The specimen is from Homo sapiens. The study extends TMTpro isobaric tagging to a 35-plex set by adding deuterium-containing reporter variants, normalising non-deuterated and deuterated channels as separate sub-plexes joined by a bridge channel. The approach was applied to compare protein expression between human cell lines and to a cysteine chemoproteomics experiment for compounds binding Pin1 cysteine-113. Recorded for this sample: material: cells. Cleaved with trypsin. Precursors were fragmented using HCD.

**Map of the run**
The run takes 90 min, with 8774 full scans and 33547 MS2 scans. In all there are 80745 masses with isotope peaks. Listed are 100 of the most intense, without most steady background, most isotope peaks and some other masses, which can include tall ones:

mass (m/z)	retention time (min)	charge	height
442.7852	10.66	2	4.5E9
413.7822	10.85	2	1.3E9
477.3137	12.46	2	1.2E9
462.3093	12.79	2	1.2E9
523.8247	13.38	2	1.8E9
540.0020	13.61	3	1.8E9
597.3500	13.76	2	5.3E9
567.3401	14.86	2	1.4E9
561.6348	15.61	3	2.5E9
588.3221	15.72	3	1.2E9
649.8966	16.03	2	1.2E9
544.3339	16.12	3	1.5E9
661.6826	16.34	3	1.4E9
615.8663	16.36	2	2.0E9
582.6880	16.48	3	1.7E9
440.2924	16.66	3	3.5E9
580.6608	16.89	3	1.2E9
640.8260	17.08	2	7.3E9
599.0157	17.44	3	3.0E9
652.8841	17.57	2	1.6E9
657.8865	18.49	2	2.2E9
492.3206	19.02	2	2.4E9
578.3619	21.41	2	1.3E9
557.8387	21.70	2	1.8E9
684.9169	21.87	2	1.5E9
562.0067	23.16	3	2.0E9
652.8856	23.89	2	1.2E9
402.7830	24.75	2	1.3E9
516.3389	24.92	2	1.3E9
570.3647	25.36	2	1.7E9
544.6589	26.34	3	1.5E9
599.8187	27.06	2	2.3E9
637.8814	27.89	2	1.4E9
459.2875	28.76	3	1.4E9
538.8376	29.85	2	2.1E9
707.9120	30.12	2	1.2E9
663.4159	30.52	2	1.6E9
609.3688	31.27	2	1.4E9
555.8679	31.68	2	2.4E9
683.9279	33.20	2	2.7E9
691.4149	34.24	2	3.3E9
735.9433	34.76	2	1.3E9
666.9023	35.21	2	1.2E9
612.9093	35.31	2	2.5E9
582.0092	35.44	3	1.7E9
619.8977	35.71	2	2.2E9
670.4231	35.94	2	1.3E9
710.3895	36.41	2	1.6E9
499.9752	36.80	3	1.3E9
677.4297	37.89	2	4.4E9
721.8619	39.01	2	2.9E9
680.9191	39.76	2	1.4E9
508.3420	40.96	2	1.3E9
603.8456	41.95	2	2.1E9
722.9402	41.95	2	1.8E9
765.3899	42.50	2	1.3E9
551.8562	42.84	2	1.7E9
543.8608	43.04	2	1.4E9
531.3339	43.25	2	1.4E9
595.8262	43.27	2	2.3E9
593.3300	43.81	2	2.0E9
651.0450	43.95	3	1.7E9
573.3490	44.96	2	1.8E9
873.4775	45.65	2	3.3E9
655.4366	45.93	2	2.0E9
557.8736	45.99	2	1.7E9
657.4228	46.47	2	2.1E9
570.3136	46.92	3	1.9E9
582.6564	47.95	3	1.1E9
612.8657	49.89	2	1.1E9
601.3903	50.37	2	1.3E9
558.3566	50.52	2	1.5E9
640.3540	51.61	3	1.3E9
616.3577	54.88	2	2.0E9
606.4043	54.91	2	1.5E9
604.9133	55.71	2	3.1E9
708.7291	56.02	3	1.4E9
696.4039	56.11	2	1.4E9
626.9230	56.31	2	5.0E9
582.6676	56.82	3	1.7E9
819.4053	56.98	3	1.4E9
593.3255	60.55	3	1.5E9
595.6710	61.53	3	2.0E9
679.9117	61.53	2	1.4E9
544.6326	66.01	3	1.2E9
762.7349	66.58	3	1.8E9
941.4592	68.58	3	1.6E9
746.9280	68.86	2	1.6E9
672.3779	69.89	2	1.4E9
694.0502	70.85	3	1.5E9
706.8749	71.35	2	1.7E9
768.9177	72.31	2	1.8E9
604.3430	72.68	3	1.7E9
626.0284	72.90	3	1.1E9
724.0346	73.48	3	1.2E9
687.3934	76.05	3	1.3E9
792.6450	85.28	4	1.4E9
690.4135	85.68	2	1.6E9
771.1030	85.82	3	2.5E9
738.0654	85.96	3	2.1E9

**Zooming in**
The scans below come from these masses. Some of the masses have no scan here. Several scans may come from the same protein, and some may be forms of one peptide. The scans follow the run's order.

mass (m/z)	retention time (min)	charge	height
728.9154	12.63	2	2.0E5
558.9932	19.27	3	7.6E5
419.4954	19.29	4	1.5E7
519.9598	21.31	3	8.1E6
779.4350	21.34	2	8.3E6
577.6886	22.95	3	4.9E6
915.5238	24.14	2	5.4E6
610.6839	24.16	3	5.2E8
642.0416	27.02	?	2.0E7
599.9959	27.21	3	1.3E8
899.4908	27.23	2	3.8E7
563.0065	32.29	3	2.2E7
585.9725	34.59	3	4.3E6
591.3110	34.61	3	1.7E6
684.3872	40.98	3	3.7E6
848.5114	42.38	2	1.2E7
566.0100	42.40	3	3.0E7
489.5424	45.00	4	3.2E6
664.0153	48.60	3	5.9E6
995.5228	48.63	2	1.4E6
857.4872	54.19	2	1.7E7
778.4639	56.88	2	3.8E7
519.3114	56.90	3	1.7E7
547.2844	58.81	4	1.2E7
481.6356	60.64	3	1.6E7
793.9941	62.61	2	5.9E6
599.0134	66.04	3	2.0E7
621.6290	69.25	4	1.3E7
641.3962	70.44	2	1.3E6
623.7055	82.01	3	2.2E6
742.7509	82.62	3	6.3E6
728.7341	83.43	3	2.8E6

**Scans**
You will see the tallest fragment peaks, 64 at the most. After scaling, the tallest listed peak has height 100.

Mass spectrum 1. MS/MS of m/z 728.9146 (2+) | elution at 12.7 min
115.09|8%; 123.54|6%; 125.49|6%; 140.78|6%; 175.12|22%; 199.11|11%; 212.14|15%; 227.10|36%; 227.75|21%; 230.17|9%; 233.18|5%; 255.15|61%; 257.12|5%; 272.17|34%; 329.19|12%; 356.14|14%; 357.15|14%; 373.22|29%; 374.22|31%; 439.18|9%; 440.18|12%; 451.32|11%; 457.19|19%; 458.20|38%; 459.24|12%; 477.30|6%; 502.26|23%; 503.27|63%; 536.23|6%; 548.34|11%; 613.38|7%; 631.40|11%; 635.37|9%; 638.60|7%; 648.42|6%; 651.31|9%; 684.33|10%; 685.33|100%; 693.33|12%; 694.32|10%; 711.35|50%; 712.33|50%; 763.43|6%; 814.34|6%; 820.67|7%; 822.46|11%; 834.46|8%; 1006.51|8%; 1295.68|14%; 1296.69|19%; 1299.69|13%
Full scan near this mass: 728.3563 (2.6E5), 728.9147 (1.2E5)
Peptide matches:
1. [TMTpro]-TAASGAAGDK[TMTpro] | 0.90
Source protein: Cytoskeleton-associated protein 5 (CKAP5, Q14008)
Matched peaks: 451.32 y1 +K[TMTpro] | 822.46 y6 | 477.30 b2 +[TMTpro]-TA | 548.34 b3 +A | 635.37 b4 +S | 763.43 b6 +GA | 834.46 b7 +A | 1006.51 b9 +GD | 374.22 y5-H2O^2

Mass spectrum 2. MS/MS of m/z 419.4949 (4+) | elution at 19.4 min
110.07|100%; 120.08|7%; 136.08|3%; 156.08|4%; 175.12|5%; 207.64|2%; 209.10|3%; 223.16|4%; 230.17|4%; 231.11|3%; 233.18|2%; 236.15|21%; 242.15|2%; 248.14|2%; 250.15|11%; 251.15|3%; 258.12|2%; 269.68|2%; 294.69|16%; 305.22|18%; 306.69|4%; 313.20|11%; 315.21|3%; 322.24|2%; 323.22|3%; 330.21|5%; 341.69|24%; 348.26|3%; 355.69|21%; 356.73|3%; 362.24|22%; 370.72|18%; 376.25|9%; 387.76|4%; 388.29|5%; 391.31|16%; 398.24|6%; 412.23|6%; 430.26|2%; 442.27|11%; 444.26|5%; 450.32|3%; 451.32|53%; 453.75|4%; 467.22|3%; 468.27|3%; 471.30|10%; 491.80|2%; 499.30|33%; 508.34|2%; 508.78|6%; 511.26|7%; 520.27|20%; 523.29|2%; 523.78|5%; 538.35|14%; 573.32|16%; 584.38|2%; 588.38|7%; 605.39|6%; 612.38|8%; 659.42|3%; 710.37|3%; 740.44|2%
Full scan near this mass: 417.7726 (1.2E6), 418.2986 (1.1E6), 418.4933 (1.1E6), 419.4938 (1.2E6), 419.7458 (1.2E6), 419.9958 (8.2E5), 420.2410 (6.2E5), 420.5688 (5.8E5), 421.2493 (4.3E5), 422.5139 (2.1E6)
Peptide matches:
1. [TMTpro]-GHIQFEAHK[TMTpro] | 0.99
Source protein: Histone-lysine N-methyltransferase, H3 lysine-36 specific (NSD1, Q96L73)
Matched peaks: 451.32 y1 +K[TMTpro] | 588.38 y2 +H | 294.69 y2^2 | 659.42 y3 +A | 330.21 y3^2 | 468.27 y5^2 +FE | 362.24 b1 +[TMTpro]-G | 499.30 b2 +H | 250.15 b2^2 | 612.38 b3 +I | 306.69 b3^2 | 740.44 b4 +Q | 370.72 b4^2 | 444.26 b5^2 +F | 508.78 b6^2 +E | 523.29 y6-H2O^2 | 523.78 y6-NH3^2 | 471.30 a2 | 584.38 a3 | 209.10 internal AH | 223.16 internal HI-CO | 242.15 internal IQ | 251.15 internal HI | 110.07 immonium H | 120.08 immonium F | 305.22 cleaved tag

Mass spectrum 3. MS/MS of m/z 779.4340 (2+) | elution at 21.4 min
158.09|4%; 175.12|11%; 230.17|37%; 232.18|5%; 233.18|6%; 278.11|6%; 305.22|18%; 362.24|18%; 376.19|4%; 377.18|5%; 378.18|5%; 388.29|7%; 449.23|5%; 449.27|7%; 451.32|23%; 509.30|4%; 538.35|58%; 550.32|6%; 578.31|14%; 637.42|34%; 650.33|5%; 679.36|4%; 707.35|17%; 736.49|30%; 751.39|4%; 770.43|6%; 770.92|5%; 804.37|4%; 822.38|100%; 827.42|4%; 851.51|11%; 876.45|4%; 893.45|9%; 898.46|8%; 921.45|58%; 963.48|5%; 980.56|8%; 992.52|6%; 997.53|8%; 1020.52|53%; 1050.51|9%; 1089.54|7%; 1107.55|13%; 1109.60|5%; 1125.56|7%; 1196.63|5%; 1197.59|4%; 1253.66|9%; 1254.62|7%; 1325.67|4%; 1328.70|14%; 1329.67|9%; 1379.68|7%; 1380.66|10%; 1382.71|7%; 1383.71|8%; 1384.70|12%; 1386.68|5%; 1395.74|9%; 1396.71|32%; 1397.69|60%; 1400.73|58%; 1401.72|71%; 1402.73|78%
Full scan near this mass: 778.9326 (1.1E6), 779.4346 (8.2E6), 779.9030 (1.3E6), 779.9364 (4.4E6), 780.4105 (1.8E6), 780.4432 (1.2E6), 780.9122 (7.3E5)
Peptide matches:
1. [TMTpro]-GSEEDVVSK[TMTpro] | 0.99
Source protein: ORC ubiquitin ligase 1 (OBI1, Q5W0B1)
Matched peaks: 451.32 y1 +K[TMTpro] | 538.35 y2 +S | 637.42 y3 +V | 736.49 y4 +V | 851.51 y5 +D | 980.56 y6 +E | 1109.60 y7 +E | 1196.63 y8 +S | 362.24 b1 +[TMTpro]-G | 449.27 b2 +S | 578.31 b3 +E | 707.35 b4 +E | 822.38 b5 +D | 921.45 b6 +V | 1020.52 b7 +V | 1107.55 b8 +S | 804.37 b5-H2O | 1089.54 b8-H2O | 550.32 a3 | 679.36 a4 | 893.45 a6 | 992.52 a7 | 770.43 p-H2O^2 | 770.92 p-NH3^2 | 305.22 cleaved tag

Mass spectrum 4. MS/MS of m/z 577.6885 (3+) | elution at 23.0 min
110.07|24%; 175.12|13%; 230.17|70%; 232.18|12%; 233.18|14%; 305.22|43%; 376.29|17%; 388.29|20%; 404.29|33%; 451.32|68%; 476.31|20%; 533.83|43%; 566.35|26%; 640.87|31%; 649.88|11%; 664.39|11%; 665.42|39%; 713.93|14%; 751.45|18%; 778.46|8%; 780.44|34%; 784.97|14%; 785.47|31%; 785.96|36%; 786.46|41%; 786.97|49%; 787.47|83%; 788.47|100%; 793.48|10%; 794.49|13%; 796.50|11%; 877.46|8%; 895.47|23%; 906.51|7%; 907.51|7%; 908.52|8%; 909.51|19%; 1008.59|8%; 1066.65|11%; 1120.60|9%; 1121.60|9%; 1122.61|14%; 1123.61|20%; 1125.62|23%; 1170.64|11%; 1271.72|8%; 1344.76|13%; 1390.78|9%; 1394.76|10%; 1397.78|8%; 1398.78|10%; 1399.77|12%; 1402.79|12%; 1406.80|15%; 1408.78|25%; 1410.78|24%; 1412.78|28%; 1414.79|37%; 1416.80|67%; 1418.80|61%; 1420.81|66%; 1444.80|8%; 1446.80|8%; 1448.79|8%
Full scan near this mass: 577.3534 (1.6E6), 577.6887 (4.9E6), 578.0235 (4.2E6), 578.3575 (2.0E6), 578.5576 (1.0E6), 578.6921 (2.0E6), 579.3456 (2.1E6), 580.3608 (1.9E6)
Peptide matches:
1. [TMTpro]-VK[TMTpro]DDVDK[TMTpro] | 0.99
Source protein: ORC ubiquitin ligase 1 (OBI1, Q5W0B1)
Matched peaks: 451.32 y1 +K[TMTpro] | 566.35 y2 +D | 665.42 y3 +V | 780.44 y4 +D | 895.47 y5 +D | 664.39 y6^2 +K[TMTpro] | 404.29 b1 +[TMTpro]-V | 476.31 b3^2 +K[TMTpro]D | 1066.65 b4 +D | 533.83 b4^2 | 640.87 b6^2 +VD | 877.46 y5-H2O | 376.29 a1 | 305.22 cleaved tag

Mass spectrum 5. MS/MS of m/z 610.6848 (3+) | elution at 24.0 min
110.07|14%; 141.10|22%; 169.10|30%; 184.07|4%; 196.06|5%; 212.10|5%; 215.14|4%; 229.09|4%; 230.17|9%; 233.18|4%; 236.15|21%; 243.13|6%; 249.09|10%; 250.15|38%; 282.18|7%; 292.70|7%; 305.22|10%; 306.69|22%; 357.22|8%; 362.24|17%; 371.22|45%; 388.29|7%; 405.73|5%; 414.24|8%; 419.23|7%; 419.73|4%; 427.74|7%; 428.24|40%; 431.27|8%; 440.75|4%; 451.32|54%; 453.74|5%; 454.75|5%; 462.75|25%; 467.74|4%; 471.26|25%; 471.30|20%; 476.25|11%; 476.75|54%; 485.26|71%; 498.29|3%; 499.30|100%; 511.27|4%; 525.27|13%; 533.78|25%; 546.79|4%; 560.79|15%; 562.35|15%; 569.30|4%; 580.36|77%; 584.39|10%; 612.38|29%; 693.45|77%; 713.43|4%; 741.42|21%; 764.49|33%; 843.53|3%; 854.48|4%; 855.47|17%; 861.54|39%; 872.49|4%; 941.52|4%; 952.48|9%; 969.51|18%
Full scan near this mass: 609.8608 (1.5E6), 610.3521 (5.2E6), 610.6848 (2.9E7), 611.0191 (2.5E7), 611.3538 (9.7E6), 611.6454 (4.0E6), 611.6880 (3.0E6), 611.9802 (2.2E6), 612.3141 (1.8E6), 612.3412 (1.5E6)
Peptide matches:
1. [TMTpro]-GHLENNPALEK[TMTpro] | 0.99
Source protein: Large ribosomal subunit protein uL10 (RPLP0, P05388) (or a close relative)
Matched peaks: 451.32 y1 +K[TMTpro] | 580.36 y2 +E | 693.45 y3 +L | 764.49 y4 +A | 861.54 y5 +P | 431.27 y5^2 | 362.24 b1 +[TMTpro]-G | 499.30 b2 +H | 250.15 b2^2 | 612.38 b3 +L | 306.69 b3^2 | 741.42 b4 +E | 371.22 b4^2 | 855.47 b5 +N | 428.24 b5^2 | 969.51 b6 +N | 485.26 b6^2 | 533.78 b7^2 +P | 569.30 b8^2 +A | 562.35 y2-H2O | 843.53 y5-H2O | 419.23 b5-H2O^2 | 419.73 b5-NH3^2 | 952.48 b6-NH3 | 476.25 b6-H2O^2 | 476.75 b6-NH3^2 | 525.27 b7-NH3^2 | 560.79 b8-NH3^2 | 471.30 a2 | 584.39 a3 | 713.43 a4 | 941.52 a6 | 141.10 internal PA-CO | 169.10 internal PA | 212.10 internal NP | 215.14 internal LE-CO | 229.09 internal NN | 243.13 internal LE | 282.18 internal PAL | 110.07 immonium H | 305.22 cleaved tag

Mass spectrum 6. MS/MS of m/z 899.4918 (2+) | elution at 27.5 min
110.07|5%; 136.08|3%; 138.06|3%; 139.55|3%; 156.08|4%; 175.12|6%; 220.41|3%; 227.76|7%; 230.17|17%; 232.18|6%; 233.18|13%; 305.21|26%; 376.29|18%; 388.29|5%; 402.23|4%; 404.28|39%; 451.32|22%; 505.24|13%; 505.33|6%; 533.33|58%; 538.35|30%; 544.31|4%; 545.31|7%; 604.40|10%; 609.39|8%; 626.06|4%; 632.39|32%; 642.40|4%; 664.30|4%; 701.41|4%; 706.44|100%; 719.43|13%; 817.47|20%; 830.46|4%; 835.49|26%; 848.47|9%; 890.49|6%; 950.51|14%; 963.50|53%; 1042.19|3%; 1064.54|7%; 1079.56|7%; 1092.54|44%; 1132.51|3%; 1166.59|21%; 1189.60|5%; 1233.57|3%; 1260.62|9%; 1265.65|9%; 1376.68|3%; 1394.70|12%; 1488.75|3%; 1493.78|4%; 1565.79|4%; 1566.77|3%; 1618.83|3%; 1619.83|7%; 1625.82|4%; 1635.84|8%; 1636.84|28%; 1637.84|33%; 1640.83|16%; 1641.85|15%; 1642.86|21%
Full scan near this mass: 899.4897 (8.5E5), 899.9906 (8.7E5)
Peptide matches:
1. [TMTpro]-VEVSEDEPASK[TMTpro] | 0.99
Source protein: Surfeit locus protein 6 (SURF6, O75683)
Matched peaks: 451.32 y1 +K[TMTpro] | 538.35 y2 +S | 609.39 y3 +A | 706.44 y4 +P | 835.49 y5 +E | 950.51 y6 +D | 1079.56 y7 +E | 1166.59 y8 +S | 1265.65 y9 +V | 1394.70 y10 +E | 404.28 b1 +[TMTpro]-V | 533.33 b2 +E | 632.39 b3 +V | 719.43 b4 +S | 848.47 b5 +E | 963.50 b6 +D | 1092.54 b7 +E | 1189.60 b8 +P | 1260.62 b9 +A | 817.47 y5-H2O | 1376.68 y10-H2O | 701.41 b4-H2O | 830.46 b5-H2O | 376.29 a1 | 505.33 a2 | 604.40 a3 | 1064.54 a7 | 890.49 p-H2O^2 | 305.21 cleaved tag

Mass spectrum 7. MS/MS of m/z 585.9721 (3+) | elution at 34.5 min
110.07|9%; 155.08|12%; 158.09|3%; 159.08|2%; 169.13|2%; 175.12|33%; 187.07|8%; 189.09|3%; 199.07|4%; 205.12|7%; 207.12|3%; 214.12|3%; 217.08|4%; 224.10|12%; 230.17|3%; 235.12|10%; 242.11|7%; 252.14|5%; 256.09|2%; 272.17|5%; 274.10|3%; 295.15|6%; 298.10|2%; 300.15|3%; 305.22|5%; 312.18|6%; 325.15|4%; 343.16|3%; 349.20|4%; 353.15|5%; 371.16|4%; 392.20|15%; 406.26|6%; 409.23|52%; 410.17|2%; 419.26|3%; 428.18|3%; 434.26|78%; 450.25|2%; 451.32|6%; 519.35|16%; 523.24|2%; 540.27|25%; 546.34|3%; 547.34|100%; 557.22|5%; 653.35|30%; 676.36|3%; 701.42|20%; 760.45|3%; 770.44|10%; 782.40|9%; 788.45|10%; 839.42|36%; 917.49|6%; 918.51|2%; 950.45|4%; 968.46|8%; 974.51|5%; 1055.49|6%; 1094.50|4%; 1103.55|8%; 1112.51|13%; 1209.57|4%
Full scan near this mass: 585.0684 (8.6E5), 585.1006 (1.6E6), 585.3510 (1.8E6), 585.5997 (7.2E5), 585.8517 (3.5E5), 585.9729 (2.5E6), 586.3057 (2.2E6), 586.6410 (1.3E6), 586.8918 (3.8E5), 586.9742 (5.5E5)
Peptide matches:
1. [TMTpro]-EIPGSEGELMPHR | 0.99
Source protein: Histone-lysine N-methyltransferase, H3 lysine-36 specific (NSD1, Q96L73)
Matched peaks: 175.12 y1 +R | 312.18 y2 +H | 409.23 y3 +P | 205.12 y3^2 | 540.27 y4 +M | 653.35 y5 +L | 782.40 y6 +E | 839.42 y7 +G | 968.46 y8 +E | 1055.49 y9 +S | 1112.51 y10 +G | 1209.57 y11 +P | 434.26 b1 +[TMTpro]-E | 547.34 b2 +I | 701.42 b4 +PG | 788.45 b5 +S | 917.49 b6 +E | 974.51 b7 +G | 1103.55 b8 +E | 158.09 y1-NH3 | 295.15 y2-NH3 | 392.20 y3-NH3 | 523.24 y4-NH3 | 950.45 y8-H2O | 1094.50 y10-H2O | 770.44 b5-H2O | 406.26 a1 | 519.35 a2 | 760.45 a5 | 155.08 internal PG | 159.08 internal EG-CO | 187.07 internal EG | 189.09 internal SE-CO | 199.07 internal SE-H2O | 207.12 internal PH-CO | 217.08 internal SE | 224.10 internal PGS-H2O | 235.12 internal PH | 242.11 internal PGS | 256.09 internal GSE-H2O | 274.10 internal GSE | 300.15 internal GEL | 371.16 internal PGSE | 428.18 internal PGSEG | 557.22 internal PGSEGE | 110.07 immonium H | 305.22 cleaved tag

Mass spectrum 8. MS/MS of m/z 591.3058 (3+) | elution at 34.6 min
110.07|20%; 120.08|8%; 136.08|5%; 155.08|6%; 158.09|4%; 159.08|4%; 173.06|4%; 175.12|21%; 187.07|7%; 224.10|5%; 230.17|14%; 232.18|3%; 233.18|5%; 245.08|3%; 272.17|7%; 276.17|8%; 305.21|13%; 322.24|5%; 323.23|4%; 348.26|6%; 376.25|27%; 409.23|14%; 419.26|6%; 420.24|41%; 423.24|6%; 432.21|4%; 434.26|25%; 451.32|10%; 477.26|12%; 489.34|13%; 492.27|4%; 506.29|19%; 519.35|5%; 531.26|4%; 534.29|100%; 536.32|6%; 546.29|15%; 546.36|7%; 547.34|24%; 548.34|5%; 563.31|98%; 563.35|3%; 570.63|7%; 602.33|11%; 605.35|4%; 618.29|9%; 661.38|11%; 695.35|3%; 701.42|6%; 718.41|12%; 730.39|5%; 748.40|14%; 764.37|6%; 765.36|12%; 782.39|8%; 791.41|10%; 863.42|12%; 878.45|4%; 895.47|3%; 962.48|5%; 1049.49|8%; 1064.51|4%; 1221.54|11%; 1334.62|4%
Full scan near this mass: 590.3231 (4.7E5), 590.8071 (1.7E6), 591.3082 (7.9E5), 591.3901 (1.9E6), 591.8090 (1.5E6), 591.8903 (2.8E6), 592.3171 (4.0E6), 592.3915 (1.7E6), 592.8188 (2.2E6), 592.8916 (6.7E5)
Against scan 7, the neutral mass is about 16.00 Da heavier. Shared peaks include scan 7's b1, b2, b4, y1 and y3.
Peptide matches:
1. [TMTpro]-EIPGSEGELM[Oxidation]PHR | 0.90
Source protein: Histone-lysine N-methyltransferase, H3 lysine-36 specific (NSD1, Q96L73)
Matched peaks: 175.12 y1 +R | 409.23 y3 +PH | 434.26 b1 +[TMTpro]-E | 547.34 b2 +I | 701.42 b4 +PG | 158.09 y1-NH3 | 492.27 y4-CH4SO | 605.35 y5-CH4SO | 791.41 y7-CH4SO | 1064.51 y10-CH4SO | 519.35 a2 | 110.07 immonium H | 305.21 cleaved tag

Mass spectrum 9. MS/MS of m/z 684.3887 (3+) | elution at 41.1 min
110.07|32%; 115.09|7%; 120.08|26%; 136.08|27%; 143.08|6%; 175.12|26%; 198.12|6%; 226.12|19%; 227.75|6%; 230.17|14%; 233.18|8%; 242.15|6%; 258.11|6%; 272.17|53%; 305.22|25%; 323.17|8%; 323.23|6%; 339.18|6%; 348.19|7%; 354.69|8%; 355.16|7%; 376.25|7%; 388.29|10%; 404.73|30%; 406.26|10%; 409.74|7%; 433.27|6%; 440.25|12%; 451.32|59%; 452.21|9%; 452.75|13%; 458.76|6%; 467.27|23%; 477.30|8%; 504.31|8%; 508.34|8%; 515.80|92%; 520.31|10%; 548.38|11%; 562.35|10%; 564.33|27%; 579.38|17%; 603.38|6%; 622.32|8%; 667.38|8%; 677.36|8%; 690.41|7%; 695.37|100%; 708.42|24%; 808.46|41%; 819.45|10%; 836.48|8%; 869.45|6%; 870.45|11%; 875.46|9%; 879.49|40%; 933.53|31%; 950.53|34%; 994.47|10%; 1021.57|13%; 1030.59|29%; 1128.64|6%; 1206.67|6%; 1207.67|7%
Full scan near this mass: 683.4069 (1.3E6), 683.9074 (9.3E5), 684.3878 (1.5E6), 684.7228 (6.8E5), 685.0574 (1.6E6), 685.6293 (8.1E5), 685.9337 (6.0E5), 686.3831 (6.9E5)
Peptide matches:
1. [TMTpro]-TASMLAAAPPQEQK[TMTpro] | 0.99
Source protein: Polyadenylate-binding protein 4 (PABPC4, Q13310)
Matched peaks: 451.32 y1 +K[TMTpro] | 579.38 y2 +Q | 708.42 y3 +E | 836.48 y4 +Q | 933.53 y5 +P | 467.27 y5^2 | 1030.59 y6 +P | 515.80 y6^2 | 406.26 b1 +[TMTpro]-T | 477.30 b2 +A | 564.33 b3 +S | 695.37 b4 +M | 808.46 b5 +L | 879.49 b6 +A | 950.53 b7 +A | 1021.57 b8 +A | 562.35 y2-NH3 | 690.41 y3-H2O | 819.45 y4-NH3 | 409.74 y4-H2O^2 | 458.76 y5-NH3^2 | 677.36 b4-H2O | 667.38 a4 | 115.09 internal AA-CO | 143.08 internal AA | 198.12 internal PQ-CO | 226.12 internal PQ | 258.11 internal QE | 323.17 internal PPQ | 355.16 internal PQE | 452.21 internal PPQE | 305.22 cleaved tag

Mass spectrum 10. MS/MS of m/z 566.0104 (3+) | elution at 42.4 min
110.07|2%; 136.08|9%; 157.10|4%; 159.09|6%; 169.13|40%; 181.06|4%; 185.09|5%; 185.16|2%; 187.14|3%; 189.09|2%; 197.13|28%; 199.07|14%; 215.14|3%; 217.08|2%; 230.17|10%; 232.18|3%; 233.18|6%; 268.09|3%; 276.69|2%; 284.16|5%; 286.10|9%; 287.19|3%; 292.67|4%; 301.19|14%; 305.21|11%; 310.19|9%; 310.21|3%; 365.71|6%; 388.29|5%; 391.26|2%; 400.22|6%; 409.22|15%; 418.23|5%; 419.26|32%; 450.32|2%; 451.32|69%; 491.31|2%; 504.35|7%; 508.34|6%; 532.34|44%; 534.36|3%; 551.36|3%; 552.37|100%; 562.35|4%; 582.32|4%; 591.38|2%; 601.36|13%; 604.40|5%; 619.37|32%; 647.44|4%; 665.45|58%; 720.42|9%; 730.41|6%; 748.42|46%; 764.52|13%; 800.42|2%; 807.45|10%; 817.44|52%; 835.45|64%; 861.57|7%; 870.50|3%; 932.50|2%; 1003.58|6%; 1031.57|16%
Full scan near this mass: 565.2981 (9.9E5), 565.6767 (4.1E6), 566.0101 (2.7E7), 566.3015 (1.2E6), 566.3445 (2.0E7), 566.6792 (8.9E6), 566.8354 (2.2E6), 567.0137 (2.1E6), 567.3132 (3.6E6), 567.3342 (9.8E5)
Peptide matches:
1. [TMTpro]-NLSESPVITK[TMTpro] | 0.99
Source protein: Nucleosome-remodeling factor subunit BPTF (BPTF, Q12830)
Matched peaks: 451.32 y1 +K[TMTpro] | 552.37 y2 +T | 276.69 y2^2 | 665.45 y3 +I | 764.52 y4 +V | 861.57 y5 +P | 419.26 b1 +[TMTpro]-N | 532.34 b2 +L | 619.37 b3 +S | 748.42 b4 +E | 835.45 b5 +S | 932.50 b6 +P | 1031.57 b7 +V | 534.36 y2-H2O | 647.44 y3-H2O | 601.36 b3-H2O | 730.41 b4-H2O | 817.44 b5-H2O | 391.26 a1 | 504.35 a2 | 591.38 a3 | 720.42 a4 | 807.45 a5 | 1003.58 a7 | 157.10 internal SP-CO | 169.13 internal PV-CO | 185.09 internal SP | 187.14 internal IT-CO | 189.09 internal SE-CO | 197.13 internal PV | 199.07 internal SE-H2O | 215.14 internal IT | 217.08 internal SE | 284.16 internal SPV | 310.21 internal PVI | 305.21 cleaved tag

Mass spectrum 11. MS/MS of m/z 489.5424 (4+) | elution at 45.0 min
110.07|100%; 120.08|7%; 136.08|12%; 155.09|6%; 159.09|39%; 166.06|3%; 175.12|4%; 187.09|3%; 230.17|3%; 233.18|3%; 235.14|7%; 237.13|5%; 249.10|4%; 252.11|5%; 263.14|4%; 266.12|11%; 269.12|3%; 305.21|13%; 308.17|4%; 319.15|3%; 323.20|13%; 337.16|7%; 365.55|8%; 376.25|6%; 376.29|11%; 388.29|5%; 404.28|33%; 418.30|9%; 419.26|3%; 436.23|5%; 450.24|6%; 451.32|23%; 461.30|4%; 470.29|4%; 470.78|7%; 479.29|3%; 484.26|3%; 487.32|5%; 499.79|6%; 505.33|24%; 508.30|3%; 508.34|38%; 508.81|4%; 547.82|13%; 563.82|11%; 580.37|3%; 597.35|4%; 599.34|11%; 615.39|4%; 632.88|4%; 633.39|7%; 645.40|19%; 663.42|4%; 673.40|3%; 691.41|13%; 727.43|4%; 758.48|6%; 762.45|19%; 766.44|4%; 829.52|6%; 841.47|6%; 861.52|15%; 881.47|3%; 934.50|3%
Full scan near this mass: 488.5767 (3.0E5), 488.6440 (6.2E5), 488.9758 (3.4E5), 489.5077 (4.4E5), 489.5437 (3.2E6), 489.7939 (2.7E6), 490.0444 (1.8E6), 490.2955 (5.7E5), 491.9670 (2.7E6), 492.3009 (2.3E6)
Peptide matches:
1. [TMTpro]-VTWAVHQALHGK[TMTpro] | 0.99
Source protein: ALS2 C-terminal-like protein (ALS2CL, Q60I27)
Matched peaks: 451.32 y1 +K[TMTpro] | 508.34 y2 +G | 645.40 y3 +H | 323.20 y3^2 | 758.48 y4 +L | 829.52 y5 +A | 479.29 y6^2 +Q | 547.82 y7^2 +H | 365.55 y7^3 | 597.35 y8^2 +V | 632.88 y9^2 +A | 404.28 b1 +[TMTpro]-V | 505.33 b2 +T | 691.41 b3 +W | 762.45 b4 +A | 861.52 b5 +V | 499.79 b6^2 +H | 563.82 b7^2 +Q | 599.34 b8^2 +A | 470.78 y6-NH3^2 | 487.32 b2-H2O | 673.40 b3-H2O | 376.29 a1 | 663.42 a3 | 237.13 internal VH | 266.12 internal HQ | 308.17 internal AVH | 337.16 internal HQA | 436.23 internal AVHQ | 450.24 internal HQAL | 110.07 immonium H | 159.09 immonium W | 305.21 cleaved tag

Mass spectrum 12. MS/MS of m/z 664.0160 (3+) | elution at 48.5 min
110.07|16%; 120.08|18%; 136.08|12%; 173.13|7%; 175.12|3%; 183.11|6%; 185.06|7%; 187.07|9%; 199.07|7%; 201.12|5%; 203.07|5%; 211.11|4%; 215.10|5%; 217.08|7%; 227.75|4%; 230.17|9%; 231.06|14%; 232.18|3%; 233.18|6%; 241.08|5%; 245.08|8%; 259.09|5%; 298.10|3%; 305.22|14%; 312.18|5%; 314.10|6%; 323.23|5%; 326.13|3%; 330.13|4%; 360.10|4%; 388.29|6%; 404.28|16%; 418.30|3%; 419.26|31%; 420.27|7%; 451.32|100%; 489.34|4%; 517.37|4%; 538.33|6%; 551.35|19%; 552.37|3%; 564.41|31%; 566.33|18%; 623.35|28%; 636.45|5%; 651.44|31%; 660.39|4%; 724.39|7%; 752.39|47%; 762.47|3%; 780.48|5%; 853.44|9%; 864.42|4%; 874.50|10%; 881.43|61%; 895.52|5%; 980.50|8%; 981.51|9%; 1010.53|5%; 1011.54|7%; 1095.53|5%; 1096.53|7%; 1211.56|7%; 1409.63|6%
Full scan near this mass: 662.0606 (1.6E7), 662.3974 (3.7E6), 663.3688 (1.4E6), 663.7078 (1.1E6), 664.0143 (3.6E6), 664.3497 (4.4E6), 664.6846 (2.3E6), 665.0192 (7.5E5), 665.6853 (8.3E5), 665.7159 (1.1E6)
Peptide matches:
1. [TMTpro]-NFGEEVDDESLK[TMTpro] | 0.99
Source protein: Polyadenylate-binding protein 4 (PABPC4, Q13310)
Matched peaks: 451.32 y1 +K[TMTpro] | 564.41 y2 +L | 651.44 y3 +S | 780.48 y4 +E | 895.52 y5 +D | 1010.53 y6 +D | 419.26 b1 +[TMTpro]-N | 566.33 b2 +F | 623.35 b3 +G | 752.39 b4 +E | 881.43 b5 +E | 980.50 b6 +V | 1095.53 b7 +D | 762.47 y4-H2O | 538.33 a2 | 724.39 a4 | 853.44 a5 | 173.13 internal SL-CO | 183.11 internal SL-H2O | 187.07 internal GE | 199.07 internal ES-H2O | 201.12 internal SL | 203.07 internal DD-CO | 215.10 internal VD | 217.08 internal ES | 231.06 internal DD | 241.08 internal EE-H2O | 245.08 internal DE | 259.09 internal EE | 330.13 internal VDD | 360.10 internal DDE | 120.08 immonium F | 305.22 cleaved tag | 981.51 b6 13C | 1011.54 y6 13C | 1096.53 b7 13C

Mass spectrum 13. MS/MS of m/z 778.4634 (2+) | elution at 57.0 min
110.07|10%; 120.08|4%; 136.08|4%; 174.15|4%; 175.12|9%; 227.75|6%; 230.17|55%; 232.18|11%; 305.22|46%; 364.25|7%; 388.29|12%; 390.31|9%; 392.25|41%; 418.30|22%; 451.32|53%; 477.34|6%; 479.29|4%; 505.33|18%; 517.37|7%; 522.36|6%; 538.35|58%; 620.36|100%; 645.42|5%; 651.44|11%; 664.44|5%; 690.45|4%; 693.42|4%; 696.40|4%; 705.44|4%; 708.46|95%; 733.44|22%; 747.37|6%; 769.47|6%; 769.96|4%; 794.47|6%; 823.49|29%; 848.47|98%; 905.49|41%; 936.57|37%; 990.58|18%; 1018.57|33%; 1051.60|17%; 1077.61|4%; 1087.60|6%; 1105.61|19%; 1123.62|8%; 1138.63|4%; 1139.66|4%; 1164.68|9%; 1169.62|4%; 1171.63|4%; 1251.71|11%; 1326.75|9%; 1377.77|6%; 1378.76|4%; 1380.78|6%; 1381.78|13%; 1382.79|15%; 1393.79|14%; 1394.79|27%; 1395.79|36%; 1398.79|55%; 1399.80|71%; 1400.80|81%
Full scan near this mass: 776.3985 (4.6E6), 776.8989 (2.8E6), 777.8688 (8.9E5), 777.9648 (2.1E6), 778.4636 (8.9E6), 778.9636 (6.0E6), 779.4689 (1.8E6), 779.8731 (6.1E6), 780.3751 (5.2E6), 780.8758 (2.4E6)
Peptide matches:
1. [TMTpro]-SLDLDGLSK[TMTpro] | 0.99
Source protein: ORC ubiquitin ligase 1 (OBI1, Q5W0B1)
Matched peaks: 451.32 y1 +K[TMTpro] | 538.35 y2 +S | 651.44 y3 +L | 708.46 y4 +G | 823.49 y5 +D | 936.57 y6 +L | 1051.60 y7 +D | 1164.68 y8 +L | 392.25 b1 +[TMTpro]-S | 505.33 b2 +L | 620.36 b3 +D | 733.44 b4 +L | 848.47 b5 +D | 905.49 b6 +G | 1018.57 b7 +L | 1105.61 b8 +S | 690.45 y4-H2O | 1087.60 b8-H2O | 364.25 a1 | 477.34 a2 | 705.44 a4 | 990.58 a7 | 1077.61 a8 | 305.22 cleaved tag

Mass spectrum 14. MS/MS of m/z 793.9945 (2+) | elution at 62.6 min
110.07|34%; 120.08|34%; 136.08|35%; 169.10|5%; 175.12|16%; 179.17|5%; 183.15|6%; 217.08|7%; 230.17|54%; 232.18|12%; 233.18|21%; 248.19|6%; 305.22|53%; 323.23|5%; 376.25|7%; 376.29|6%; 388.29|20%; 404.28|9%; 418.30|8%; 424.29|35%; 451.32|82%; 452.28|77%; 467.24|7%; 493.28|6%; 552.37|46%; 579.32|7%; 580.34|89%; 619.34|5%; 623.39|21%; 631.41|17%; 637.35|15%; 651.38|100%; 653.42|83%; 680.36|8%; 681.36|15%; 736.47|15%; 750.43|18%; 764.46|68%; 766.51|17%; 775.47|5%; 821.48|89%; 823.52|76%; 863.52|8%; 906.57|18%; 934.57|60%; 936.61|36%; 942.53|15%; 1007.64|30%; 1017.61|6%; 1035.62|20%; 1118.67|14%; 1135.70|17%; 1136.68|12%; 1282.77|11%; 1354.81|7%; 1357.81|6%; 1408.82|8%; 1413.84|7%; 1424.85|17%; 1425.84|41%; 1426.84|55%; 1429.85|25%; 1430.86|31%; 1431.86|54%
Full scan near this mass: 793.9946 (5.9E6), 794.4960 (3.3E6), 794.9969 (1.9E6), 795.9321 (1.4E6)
Peptide matches:
1. [TMTpro]-FQALGITTK[TMTpro] | 0.99
Source protein: Large ribosomal subunit protein uL10 (RPLP0, P05388) (or a close relative)
Matched peaks: 451.32 y1 +K[TMTpro] | 552.37 y2 +T | 653.42 y3 +T | 823.52 y5 +GI | 936.61 y6 +L | 1007.64 y7 +A | 1135.70 y8 +Q | 452.28 b1 +[TMTpro]-F | 580.34 b2 +Q | 651.38 b3 +A | 764.46 b4 +L | 821.48 b5 +G | 934.57 b6 +I | 1035.62 b7 +T | 1017.61 b7-H2O | 1118.67 b8-H2O | 424.29 a1 | 623.39 a3 | 736.47 a4 | 906.57 a6 | 120.08 immonium F | 305.22 cleaved tag

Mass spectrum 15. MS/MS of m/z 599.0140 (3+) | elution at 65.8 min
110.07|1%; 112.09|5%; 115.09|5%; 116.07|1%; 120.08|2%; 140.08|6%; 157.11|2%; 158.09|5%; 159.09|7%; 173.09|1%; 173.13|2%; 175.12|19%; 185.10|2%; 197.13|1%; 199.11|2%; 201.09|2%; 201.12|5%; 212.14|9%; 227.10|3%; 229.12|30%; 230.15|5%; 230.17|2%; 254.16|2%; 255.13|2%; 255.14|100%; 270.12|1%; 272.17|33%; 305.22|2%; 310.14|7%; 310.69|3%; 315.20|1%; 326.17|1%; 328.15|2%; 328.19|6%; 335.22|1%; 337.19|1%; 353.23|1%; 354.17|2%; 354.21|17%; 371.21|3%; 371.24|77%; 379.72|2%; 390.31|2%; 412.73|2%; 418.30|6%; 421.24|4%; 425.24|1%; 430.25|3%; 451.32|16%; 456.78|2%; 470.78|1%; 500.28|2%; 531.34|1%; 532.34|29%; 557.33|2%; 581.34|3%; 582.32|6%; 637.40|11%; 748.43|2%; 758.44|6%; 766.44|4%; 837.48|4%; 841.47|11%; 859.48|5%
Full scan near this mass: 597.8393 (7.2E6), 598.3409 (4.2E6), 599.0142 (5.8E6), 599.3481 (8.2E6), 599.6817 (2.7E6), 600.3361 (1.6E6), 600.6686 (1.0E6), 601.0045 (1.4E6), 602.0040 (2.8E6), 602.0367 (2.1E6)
Peptide matches:
1. [TMTpro]-INPETVAEWK[TMTpro] | 0.99
Source protein: ORC ubiquitin ligase 1 (OBI1, Q5W0B1)
Matched peaks: 451.32 y1 +K[TMTpro] | 637.40 y2 +W | 766.44 y3 +E | 837.48 y4 +A | 418.30 b1 +[TMTpro]-I | 532.34 b2 +N | 758.44 b4 +PE | 859.48 b5 +T | 310.69 y2-NH3^2 | 748.43 y3-H2O | 841.47 b5-H2O | 390.31 a1 | 310.14 internal PET-H2O | 328.15 internal PET | 159.09 immonium W | 305.22 cleaved tag

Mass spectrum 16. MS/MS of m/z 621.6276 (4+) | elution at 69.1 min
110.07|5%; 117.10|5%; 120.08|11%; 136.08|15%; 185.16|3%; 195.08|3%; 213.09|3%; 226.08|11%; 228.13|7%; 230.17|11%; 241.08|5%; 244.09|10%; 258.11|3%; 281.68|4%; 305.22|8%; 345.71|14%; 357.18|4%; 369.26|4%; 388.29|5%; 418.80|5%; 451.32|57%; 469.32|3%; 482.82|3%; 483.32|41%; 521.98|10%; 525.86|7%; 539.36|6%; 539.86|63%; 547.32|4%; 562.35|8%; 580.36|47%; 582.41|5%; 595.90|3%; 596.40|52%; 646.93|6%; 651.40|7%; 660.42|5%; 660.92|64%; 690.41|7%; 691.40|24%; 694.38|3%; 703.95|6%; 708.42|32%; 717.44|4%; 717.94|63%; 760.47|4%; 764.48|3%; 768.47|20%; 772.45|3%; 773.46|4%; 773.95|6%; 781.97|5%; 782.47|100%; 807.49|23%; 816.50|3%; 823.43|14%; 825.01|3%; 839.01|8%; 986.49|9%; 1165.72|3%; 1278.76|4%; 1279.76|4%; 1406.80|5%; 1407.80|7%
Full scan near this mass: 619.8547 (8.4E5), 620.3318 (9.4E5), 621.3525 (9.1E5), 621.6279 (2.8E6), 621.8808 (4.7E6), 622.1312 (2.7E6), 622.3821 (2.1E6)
Peptide matches:
1. [TMTpro]-K[TMTpro]VEILENEIVQEK[TMTpro] | 0.99
Source protein: Girdin (CCDC88A, Q3V6T2)
Matched peaks: 451.32 y1 +K[TMTpro] | 580.36 y2 +E | 708.42 y3 +Q | 807.49 y4 +V | 369.26 b1^2 +[TMTpro]-K[TMTpro] | 418.80 b2^2 +V | 483.32 b3^2 +E | 539.86 b4^2 +I | 596.40 b5^2 +L | 660.92 b6^2 +E | 717.94 b7^2 +N | 782.47 b8^2 +E | 839.01 b9^2 +I | 562.35 y2-H2O | 281.68 y2-H2O^2 | 690.41 y3-H2O | 691.40 y3-NH3 | 345.71 y3-H2O^2 | 694.38 y9-H2O^2 | 773.46 b8-H2O^2 | 773.95 b8-NH3^2 | 226.08 internal EN-H2O | 228.13 internal VQ | 244.09 internal EN | 258.11 internal QE | 357.18 internal LEN | 305.22 cleaved tag

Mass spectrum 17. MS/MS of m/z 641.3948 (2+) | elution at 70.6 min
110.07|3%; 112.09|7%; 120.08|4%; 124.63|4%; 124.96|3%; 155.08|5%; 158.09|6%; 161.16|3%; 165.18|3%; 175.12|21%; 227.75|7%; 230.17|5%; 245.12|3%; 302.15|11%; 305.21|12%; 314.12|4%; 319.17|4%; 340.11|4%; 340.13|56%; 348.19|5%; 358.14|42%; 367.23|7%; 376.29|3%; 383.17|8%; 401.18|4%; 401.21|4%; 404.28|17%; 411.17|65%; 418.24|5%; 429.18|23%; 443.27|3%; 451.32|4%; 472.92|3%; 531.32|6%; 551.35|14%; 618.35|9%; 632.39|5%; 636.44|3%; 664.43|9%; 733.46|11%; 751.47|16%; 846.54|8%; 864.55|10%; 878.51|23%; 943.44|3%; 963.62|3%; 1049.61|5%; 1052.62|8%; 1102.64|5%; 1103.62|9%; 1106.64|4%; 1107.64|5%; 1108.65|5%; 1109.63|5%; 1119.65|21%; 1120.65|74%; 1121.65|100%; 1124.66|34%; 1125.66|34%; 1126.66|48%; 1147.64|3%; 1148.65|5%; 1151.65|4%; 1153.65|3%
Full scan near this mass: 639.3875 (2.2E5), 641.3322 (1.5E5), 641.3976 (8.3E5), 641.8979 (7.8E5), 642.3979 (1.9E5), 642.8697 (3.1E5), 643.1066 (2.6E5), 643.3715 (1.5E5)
Peptide matches:
1. [TMTpro]-VFISLVGSR | 0.99
Source protein: Harmonin (USH1C, Q9Y6N9)
Matched peaks: 175.12 y1 +R | 319.17 y3 +GS | 418.24 y4 +V | 531.32 y5 +L | 618.35 y6 +S | 878.51 y8 +FI | 404.28 b1 +[TMTpro]-V | 551.35 b2 +F | 664.43 b3 +I | 751.47 b4 +S | 864.55 b5 +L | 963.62 b6 +V | 158.09 y1-NH3 | 245.12 y2-NH3 | 302.15 y3-NH3 | 401.21 y4-NH3 | 733.46 b4-H2O | 846.54 b5-H2O | 376.29 a1 | 636.44 a3 | 632.39 p-H2O^2 | 348.19 internal FIS | 112.09 immonium R-NH3 | 120.08 immonium F | 305.21 cleaved tag

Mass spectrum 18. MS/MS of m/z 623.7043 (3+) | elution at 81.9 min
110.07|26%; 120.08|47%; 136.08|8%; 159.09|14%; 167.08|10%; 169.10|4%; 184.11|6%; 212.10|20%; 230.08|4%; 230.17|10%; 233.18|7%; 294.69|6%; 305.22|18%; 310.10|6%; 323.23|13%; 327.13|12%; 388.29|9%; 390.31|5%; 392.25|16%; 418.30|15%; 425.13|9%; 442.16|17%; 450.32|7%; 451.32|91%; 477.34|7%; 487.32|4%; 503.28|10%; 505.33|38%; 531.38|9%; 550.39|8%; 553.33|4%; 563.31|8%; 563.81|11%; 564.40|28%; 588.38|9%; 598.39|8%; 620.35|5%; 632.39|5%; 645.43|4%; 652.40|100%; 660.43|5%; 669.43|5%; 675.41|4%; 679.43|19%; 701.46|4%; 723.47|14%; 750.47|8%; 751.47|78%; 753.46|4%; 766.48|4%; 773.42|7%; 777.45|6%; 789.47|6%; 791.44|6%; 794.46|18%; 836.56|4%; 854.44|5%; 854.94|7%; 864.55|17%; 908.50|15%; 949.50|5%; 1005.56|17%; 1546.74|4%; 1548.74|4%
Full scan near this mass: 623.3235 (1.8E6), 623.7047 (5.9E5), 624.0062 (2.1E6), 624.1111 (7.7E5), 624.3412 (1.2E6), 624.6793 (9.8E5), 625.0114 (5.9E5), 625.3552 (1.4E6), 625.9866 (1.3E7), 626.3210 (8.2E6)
Peptide matches:
1. [TMTpro]-SIFVLPNDDLK[TMTpro] | 0.99
Source protein: Nucleosome-remodeling factor subunit BPTF (BPTF, Q12830)
Matched peaks: 451.32 y1 +K[TMTpro] | 564.40 y2 +L | 679.43 y3 +D | 794.46 y4 +D | 908.50 y5 +N | 1005.56 y6 +P | 503.28 y6^2 | 392.25 b1 +[TMTpro]-S | 505.33 b2 +I | 652.40 b3 +F | 751.47 b4 +V | 864.55 b5 +L | 487.32 b2-H2O | 477.34 a2 | 723.47 a4 | 836.56 a5 | 184.11 internal PN-CO | 212.10 internal PN | 230.08 internal ND | 327.13 internal PND | 442.16 internal PNDD | 120.08 immonium F | 305.22 cleaved tag

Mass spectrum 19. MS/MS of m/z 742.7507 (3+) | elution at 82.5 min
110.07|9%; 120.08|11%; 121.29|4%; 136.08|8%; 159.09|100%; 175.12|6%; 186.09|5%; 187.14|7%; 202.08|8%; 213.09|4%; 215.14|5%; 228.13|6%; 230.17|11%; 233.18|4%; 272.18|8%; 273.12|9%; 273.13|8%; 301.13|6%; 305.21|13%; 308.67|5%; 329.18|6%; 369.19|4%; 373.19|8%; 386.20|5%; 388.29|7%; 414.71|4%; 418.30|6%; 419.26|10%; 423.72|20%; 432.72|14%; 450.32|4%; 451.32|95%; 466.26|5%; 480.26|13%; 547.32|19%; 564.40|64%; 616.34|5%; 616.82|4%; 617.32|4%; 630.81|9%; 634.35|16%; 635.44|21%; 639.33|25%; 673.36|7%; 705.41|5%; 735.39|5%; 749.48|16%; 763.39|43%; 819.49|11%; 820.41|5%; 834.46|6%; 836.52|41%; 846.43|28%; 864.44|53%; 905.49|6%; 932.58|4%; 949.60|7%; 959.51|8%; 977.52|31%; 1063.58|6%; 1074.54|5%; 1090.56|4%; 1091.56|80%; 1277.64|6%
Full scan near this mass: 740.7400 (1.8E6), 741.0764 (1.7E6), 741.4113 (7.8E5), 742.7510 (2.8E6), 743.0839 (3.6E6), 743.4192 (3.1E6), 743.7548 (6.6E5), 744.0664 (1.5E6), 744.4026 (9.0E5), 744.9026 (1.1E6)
Peptide matches:
1. [TMTpro]-NQSETLNWLSNAIK[TMTpro] | 0.99
Source protein: Cytoskeleton-associated protein 5 (CKAP5, Q14008)
Matched peaks: 451.32 y1 +K[TMTpro] | 564.40 y2 +I | 635.44 y3 +A | 749.48 y4 +N | 836.52 y5 +S | 949.60 y6 +L | 419.26 b1 +[TMTpro]-N | 547.32 b2 +Q | 634.35 b3 +S | 763.39 b4 +E | 864.44 b5 +T | 977.52 b6 +L | 1091.56 b7 +N | 1277.64 b8 +W | 819.49 y5-NH3 | 932.58 y6-NH3 | 616.34 b3-H2O | 617.32 b3-NH3 | 846.43 b5-H2O | 959.51 b6-H2O | 1074.54 b7-NH3 | 735.39 a4 | 186.09 internal NA | 187.14 internal TL-CO | 202.08 internal SN | 215.14 internal TL | 228.13 internal LN | 273.12 internal SNA | 273.13 internal NW-CO | 301.13 internal NW | 329.18 internal TLN | 386.20 internal LSNA | 159.09 immonium W | 305.21 cleaved tag

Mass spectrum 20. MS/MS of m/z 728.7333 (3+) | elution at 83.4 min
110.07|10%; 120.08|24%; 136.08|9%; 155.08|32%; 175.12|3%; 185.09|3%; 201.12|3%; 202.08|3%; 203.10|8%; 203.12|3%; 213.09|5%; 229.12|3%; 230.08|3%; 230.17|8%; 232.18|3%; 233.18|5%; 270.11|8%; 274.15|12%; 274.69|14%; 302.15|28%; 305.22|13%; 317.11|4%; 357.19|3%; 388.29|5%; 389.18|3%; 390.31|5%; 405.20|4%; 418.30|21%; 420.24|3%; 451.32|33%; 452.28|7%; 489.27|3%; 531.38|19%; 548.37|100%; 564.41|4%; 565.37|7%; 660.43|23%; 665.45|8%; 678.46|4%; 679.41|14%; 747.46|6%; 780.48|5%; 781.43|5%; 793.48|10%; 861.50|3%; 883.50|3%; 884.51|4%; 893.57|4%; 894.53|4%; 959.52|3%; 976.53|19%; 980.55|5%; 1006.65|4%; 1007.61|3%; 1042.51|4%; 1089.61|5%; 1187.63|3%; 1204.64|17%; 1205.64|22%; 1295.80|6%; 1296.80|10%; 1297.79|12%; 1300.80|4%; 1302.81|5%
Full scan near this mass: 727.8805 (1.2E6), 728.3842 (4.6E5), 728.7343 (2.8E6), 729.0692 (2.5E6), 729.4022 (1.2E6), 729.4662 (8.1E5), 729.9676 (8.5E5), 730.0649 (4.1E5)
Peptide matches:
1. [TMTpro]-LLESNDLDPGFMPK[TMTpro] | 0.99
Source protein: Histone-lysine N-methyltransferase, H3 lysine-36 specific (NSD1, Q96L73)
Matched peaks: 451.32 y1 +K[TMTpro] | 548.37 y2 +P | 274.69 y2^2 | 679.41 y3 +M | 883.50 y5 +GF | 980.55 y6 +P | 418.30 b1 +[TMTpro]-L | 531.38 b2 +L | 660.43 b3 +E | 747.46 b4 +S | 861.50 b5 +N | 976.53 b6 +D | 1089.61 b7 +L | 1204.64 b8 +D | 1187.63 b8-NH3 | 390.31 a1 | 155.08 internal PG | 185.09 internal DP-CO | 201.12 internal DL-CO | 202.08 internal SN | 213.09 internal DP | 229.12 internal DL | 230.08 internal ND | 270.11 internal DPG | 302.15 internal PGF | 317.11 internal SND | 120.08 immonium F | 305.22 cleaved tag | 1205.64 b8 13C
Probable co-eluting peptide: [TMTpro]-FLLDTLK[TMTpro], 2+, precursor 729.47. Ions: 564.41 y2 | 565.37 b2 | 665.45 y3 | 678.46 b3 | 780.48 y4 | 793.48 b4 | 893.57 y5 | 894.53 b5 | 1006.65 y6 | 1007.61 b6

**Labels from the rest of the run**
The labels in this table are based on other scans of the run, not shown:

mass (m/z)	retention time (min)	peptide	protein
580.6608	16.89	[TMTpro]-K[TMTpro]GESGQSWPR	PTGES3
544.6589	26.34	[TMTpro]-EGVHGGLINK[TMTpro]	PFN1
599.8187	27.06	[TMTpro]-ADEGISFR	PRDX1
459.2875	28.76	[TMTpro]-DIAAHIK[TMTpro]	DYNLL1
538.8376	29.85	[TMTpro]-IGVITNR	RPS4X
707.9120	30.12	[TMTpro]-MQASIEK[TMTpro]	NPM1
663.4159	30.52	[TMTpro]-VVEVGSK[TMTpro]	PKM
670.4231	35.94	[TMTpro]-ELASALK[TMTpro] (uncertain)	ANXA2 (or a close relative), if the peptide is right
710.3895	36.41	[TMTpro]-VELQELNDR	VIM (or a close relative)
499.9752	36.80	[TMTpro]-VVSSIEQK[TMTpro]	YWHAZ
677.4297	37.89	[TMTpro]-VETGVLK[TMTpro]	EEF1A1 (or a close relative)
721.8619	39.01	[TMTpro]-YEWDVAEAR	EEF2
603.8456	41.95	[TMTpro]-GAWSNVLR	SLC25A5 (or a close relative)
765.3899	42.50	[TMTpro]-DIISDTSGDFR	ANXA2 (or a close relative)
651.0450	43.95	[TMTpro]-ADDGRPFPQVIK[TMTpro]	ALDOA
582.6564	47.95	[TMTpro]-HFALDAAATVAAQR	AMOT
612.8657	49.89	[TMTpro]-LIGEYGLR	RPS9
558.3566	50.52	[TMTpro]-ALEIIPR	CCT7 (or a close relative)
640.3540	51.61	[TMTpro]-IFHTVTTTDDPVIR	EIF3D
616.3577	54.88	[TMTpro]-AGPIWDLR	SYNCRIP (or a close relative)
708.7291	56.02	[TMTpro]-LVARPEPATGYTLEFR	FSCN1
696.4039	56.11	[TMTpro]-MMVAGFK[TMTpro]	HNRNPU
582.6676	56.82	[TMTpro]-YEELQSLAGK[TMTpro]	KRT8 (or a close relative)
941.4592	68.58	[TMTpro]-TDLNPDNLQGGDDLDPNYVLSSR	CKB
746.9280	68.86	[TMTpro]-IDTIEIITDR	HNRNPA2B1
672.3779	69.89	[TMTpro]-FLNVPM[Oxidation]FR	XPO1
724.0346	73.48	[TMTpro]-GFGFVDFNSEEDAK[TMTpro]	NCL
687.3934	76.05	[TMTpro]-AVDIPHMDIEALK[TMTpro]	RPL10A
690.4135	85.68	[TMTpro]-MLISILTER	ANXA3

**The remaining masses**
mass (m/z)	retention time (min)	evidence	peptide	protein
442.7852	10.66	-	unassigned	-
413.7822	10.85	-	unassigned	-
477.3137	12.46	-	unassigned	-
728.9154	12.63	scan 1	[TMTpro]-TAASGAAGDK[TMTpro]	CKAP5
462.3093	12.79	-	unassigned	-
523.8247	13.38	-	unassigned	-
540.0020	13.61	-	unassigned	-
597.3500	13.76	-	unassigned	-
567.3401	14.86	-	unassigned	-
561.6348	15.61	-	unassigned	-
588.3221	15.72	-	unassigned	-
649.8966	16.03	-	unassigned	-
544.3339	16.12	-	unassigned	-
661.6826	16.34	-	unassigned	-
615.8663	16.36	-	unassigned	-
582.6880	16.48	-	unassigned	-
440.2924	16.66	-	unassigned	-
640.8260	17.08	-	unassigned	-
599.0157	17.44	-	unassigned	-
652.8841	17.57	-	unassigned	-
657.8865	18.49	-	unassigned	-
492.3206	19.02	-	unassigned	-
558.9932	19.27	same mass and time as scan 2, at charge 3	[TMTpro]-GHIQFEAHK[TMTpro]	NSD1
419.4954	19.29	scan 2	[TMTpro]-GHIQFEAHK[TMTpro]	NSD1
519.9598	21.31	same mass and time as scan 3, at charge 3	[TMTpro]-GSEEDVVSK[TMTpro]	OBI1
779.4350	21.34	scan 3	[TMTpro]-GSEEDVVSK[TMTpro]	OBI1
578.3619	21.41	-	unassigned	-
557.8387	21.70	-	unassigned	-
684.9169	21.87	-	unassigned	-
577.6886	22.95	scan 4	[TMTpro]-VK[TMTpro]DDVDK[TMTpro]	OBI1
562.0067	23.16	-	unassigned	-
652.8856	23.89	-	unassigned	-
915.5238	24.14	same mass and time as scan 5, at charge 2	[TMTpro]-GHLENNPALEK[TMTpro]	RPLP0 (or a close relative)
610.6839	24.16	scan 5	[TMTpro]-GHLENNPALEK[TMTpro]	RPLP0 (or a close relative)
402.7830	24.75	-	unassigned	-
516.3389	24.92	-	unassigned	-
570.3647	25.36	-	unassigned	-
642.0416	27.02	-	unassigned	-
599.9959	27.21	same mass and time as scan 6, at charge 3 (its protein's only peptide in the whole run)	[TMTpro]-VEVSEDEPASK[TMTpro]	SURF6 (rests on one peptide)
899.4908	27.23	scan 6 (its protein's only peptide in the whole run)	[TMTpro]-VEVSEDEPASK[TMTpro]	SURF6 (rests on one peptide)
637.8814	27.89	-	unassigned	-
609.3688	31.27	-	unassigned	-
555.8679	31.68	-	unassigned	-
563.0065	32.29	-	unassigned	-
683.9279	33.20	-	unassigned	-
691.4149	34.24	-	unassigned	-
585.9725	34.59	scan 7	[TMTpro]-EIPGSEGELMPHR	NSD1
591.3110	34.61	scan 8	[TMTpro]-EIPGSEGELM[Oxidation]PHR	NSD1
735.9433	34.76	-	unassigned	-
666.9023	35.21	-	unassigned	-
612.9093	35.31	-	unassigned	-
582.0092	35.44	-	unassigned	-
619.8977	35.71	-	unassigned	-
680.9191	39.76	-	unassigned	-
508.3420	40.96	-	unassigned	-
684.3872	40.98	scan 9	[TMTpro]-TASMLAAAPPQEQK[TMTpro]	PABPC4
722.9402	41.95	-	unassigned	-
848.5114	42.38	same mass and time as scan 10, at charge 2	[TMTpro]-NLSESPVITK[TMTpro]	BPTF
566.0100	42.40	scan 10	[TMTpro]-NLSESPVITK[TMTpro]	BPTF
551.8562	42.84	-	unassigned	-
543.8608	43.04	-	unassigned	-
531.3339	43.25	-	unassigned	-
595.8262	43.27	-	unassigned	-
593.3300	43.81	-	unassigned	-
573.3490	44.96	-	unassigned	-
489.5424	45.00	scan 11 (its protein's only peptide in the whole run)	[TMTpro]-VTWAVHQALHGK[TMTpro]	ALS2CL (rests on one peptide)
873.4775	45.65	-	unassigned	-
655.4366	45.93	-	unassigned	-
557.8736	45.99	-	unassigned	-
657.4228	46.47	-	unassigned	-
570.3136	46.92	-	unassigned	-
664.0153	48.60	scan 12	[TMTpro]-NFGEEVDDESLK[TMTpro]	PABPC4
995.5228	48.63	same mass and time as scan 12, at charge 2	[TMTpro]-NFGEEVDDESLK[TMTpro]	PABPC4
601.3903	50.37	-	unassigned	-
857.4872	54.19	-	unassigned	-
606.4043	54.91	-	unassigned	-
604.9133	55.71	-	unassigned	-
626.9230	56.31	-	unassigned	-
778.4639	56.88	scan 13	[TMTpro]-SLDLDGLSK[TMTpro]	OBI1
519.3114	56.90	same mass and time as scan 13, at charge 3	[TMTpro]-SLDLDGLSK[TMTpro]	OBI1
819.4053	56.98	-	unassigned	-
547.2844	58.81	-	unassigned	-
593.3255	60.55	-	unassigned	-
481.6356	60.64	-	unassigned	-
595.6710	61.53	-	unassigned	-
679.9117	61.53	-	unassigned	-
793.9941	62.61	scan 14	[TMTpro]-FQALGITTK[TMTpro]	RPLP0 (or a close relative)
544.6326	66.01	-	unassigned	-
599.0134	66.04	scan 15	[TMTpro]-INPETVAEWK[TMTpro]	OBI1
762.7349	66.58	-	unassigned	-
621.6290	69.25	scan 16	[TMTpro]-K[TMTpro]VEILENEIVQEK[TMTpro]	CCDC88A
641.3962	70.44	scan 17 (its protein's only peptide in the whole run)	[TMTpro]-VFISLVGSR	USH1C (rests on one peptide)
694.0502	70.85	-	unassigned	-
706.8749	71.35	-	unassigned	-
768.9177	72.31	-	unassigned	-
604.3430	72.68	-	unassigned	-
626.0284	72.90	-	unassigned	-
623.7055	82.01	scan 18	[TMTpro]-SIFVLPNDDLK[TMTpro]	BPTF
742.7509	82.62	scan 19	[TMTpro]-NQSETLNWLSNAIK[TMTpro]	CKAP5
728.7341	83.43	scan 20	[TMTpro]-LLESNDLDPGFMPK[TMTpro]	NSD1
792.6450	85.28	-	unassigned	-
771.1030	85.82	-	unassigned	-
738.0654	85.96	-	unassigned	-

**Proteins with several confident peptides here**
- Scans 1 and 19: 2 peptides of Cytoskeleton-associated protein 5 (CKAP5, Q14008). These scans cover residues 521-530 and 731-744 of its 2032 residues.
- Scans 2, 7, 8 and 20: 3 peptides of Histone-lysine N-methyltransferase, H3 lysine-36 specific (NSD1, Q96L73). These scans cover residues 514-522, 1412-1425 and 1494-1506 of its 2696 residues.
- Scans 3, 4, 13 and 15: 4 peptides of ORC ubiquitin ligase 1 (OBI1, Q5W0B1). These scans cover residues 152-161, 174-180, 284-292 and 561-569 of its 726 residues.
- Scans 5 and 14: 2 peptides of Large ribosomal subunit protein uL10 (RPLP0, P05388). These scans cover residues 67-77 and 138-146 of its 317 residues. Each could also come from a close relative.
- Scans 9 and 12: 2 peptides of Polyadenylate-binding protein 4 (PABPC4, Q13310). These scans cover residues 197-208 and 555-568 of its 644 residues.
- Scans 10 and 18: 2 peptides of Nucleosome-remodeling factor subunit BPTF (BPTF, Q12830). These scans cover residues 1227-1236 and 1845-1855 of its 3046 residues.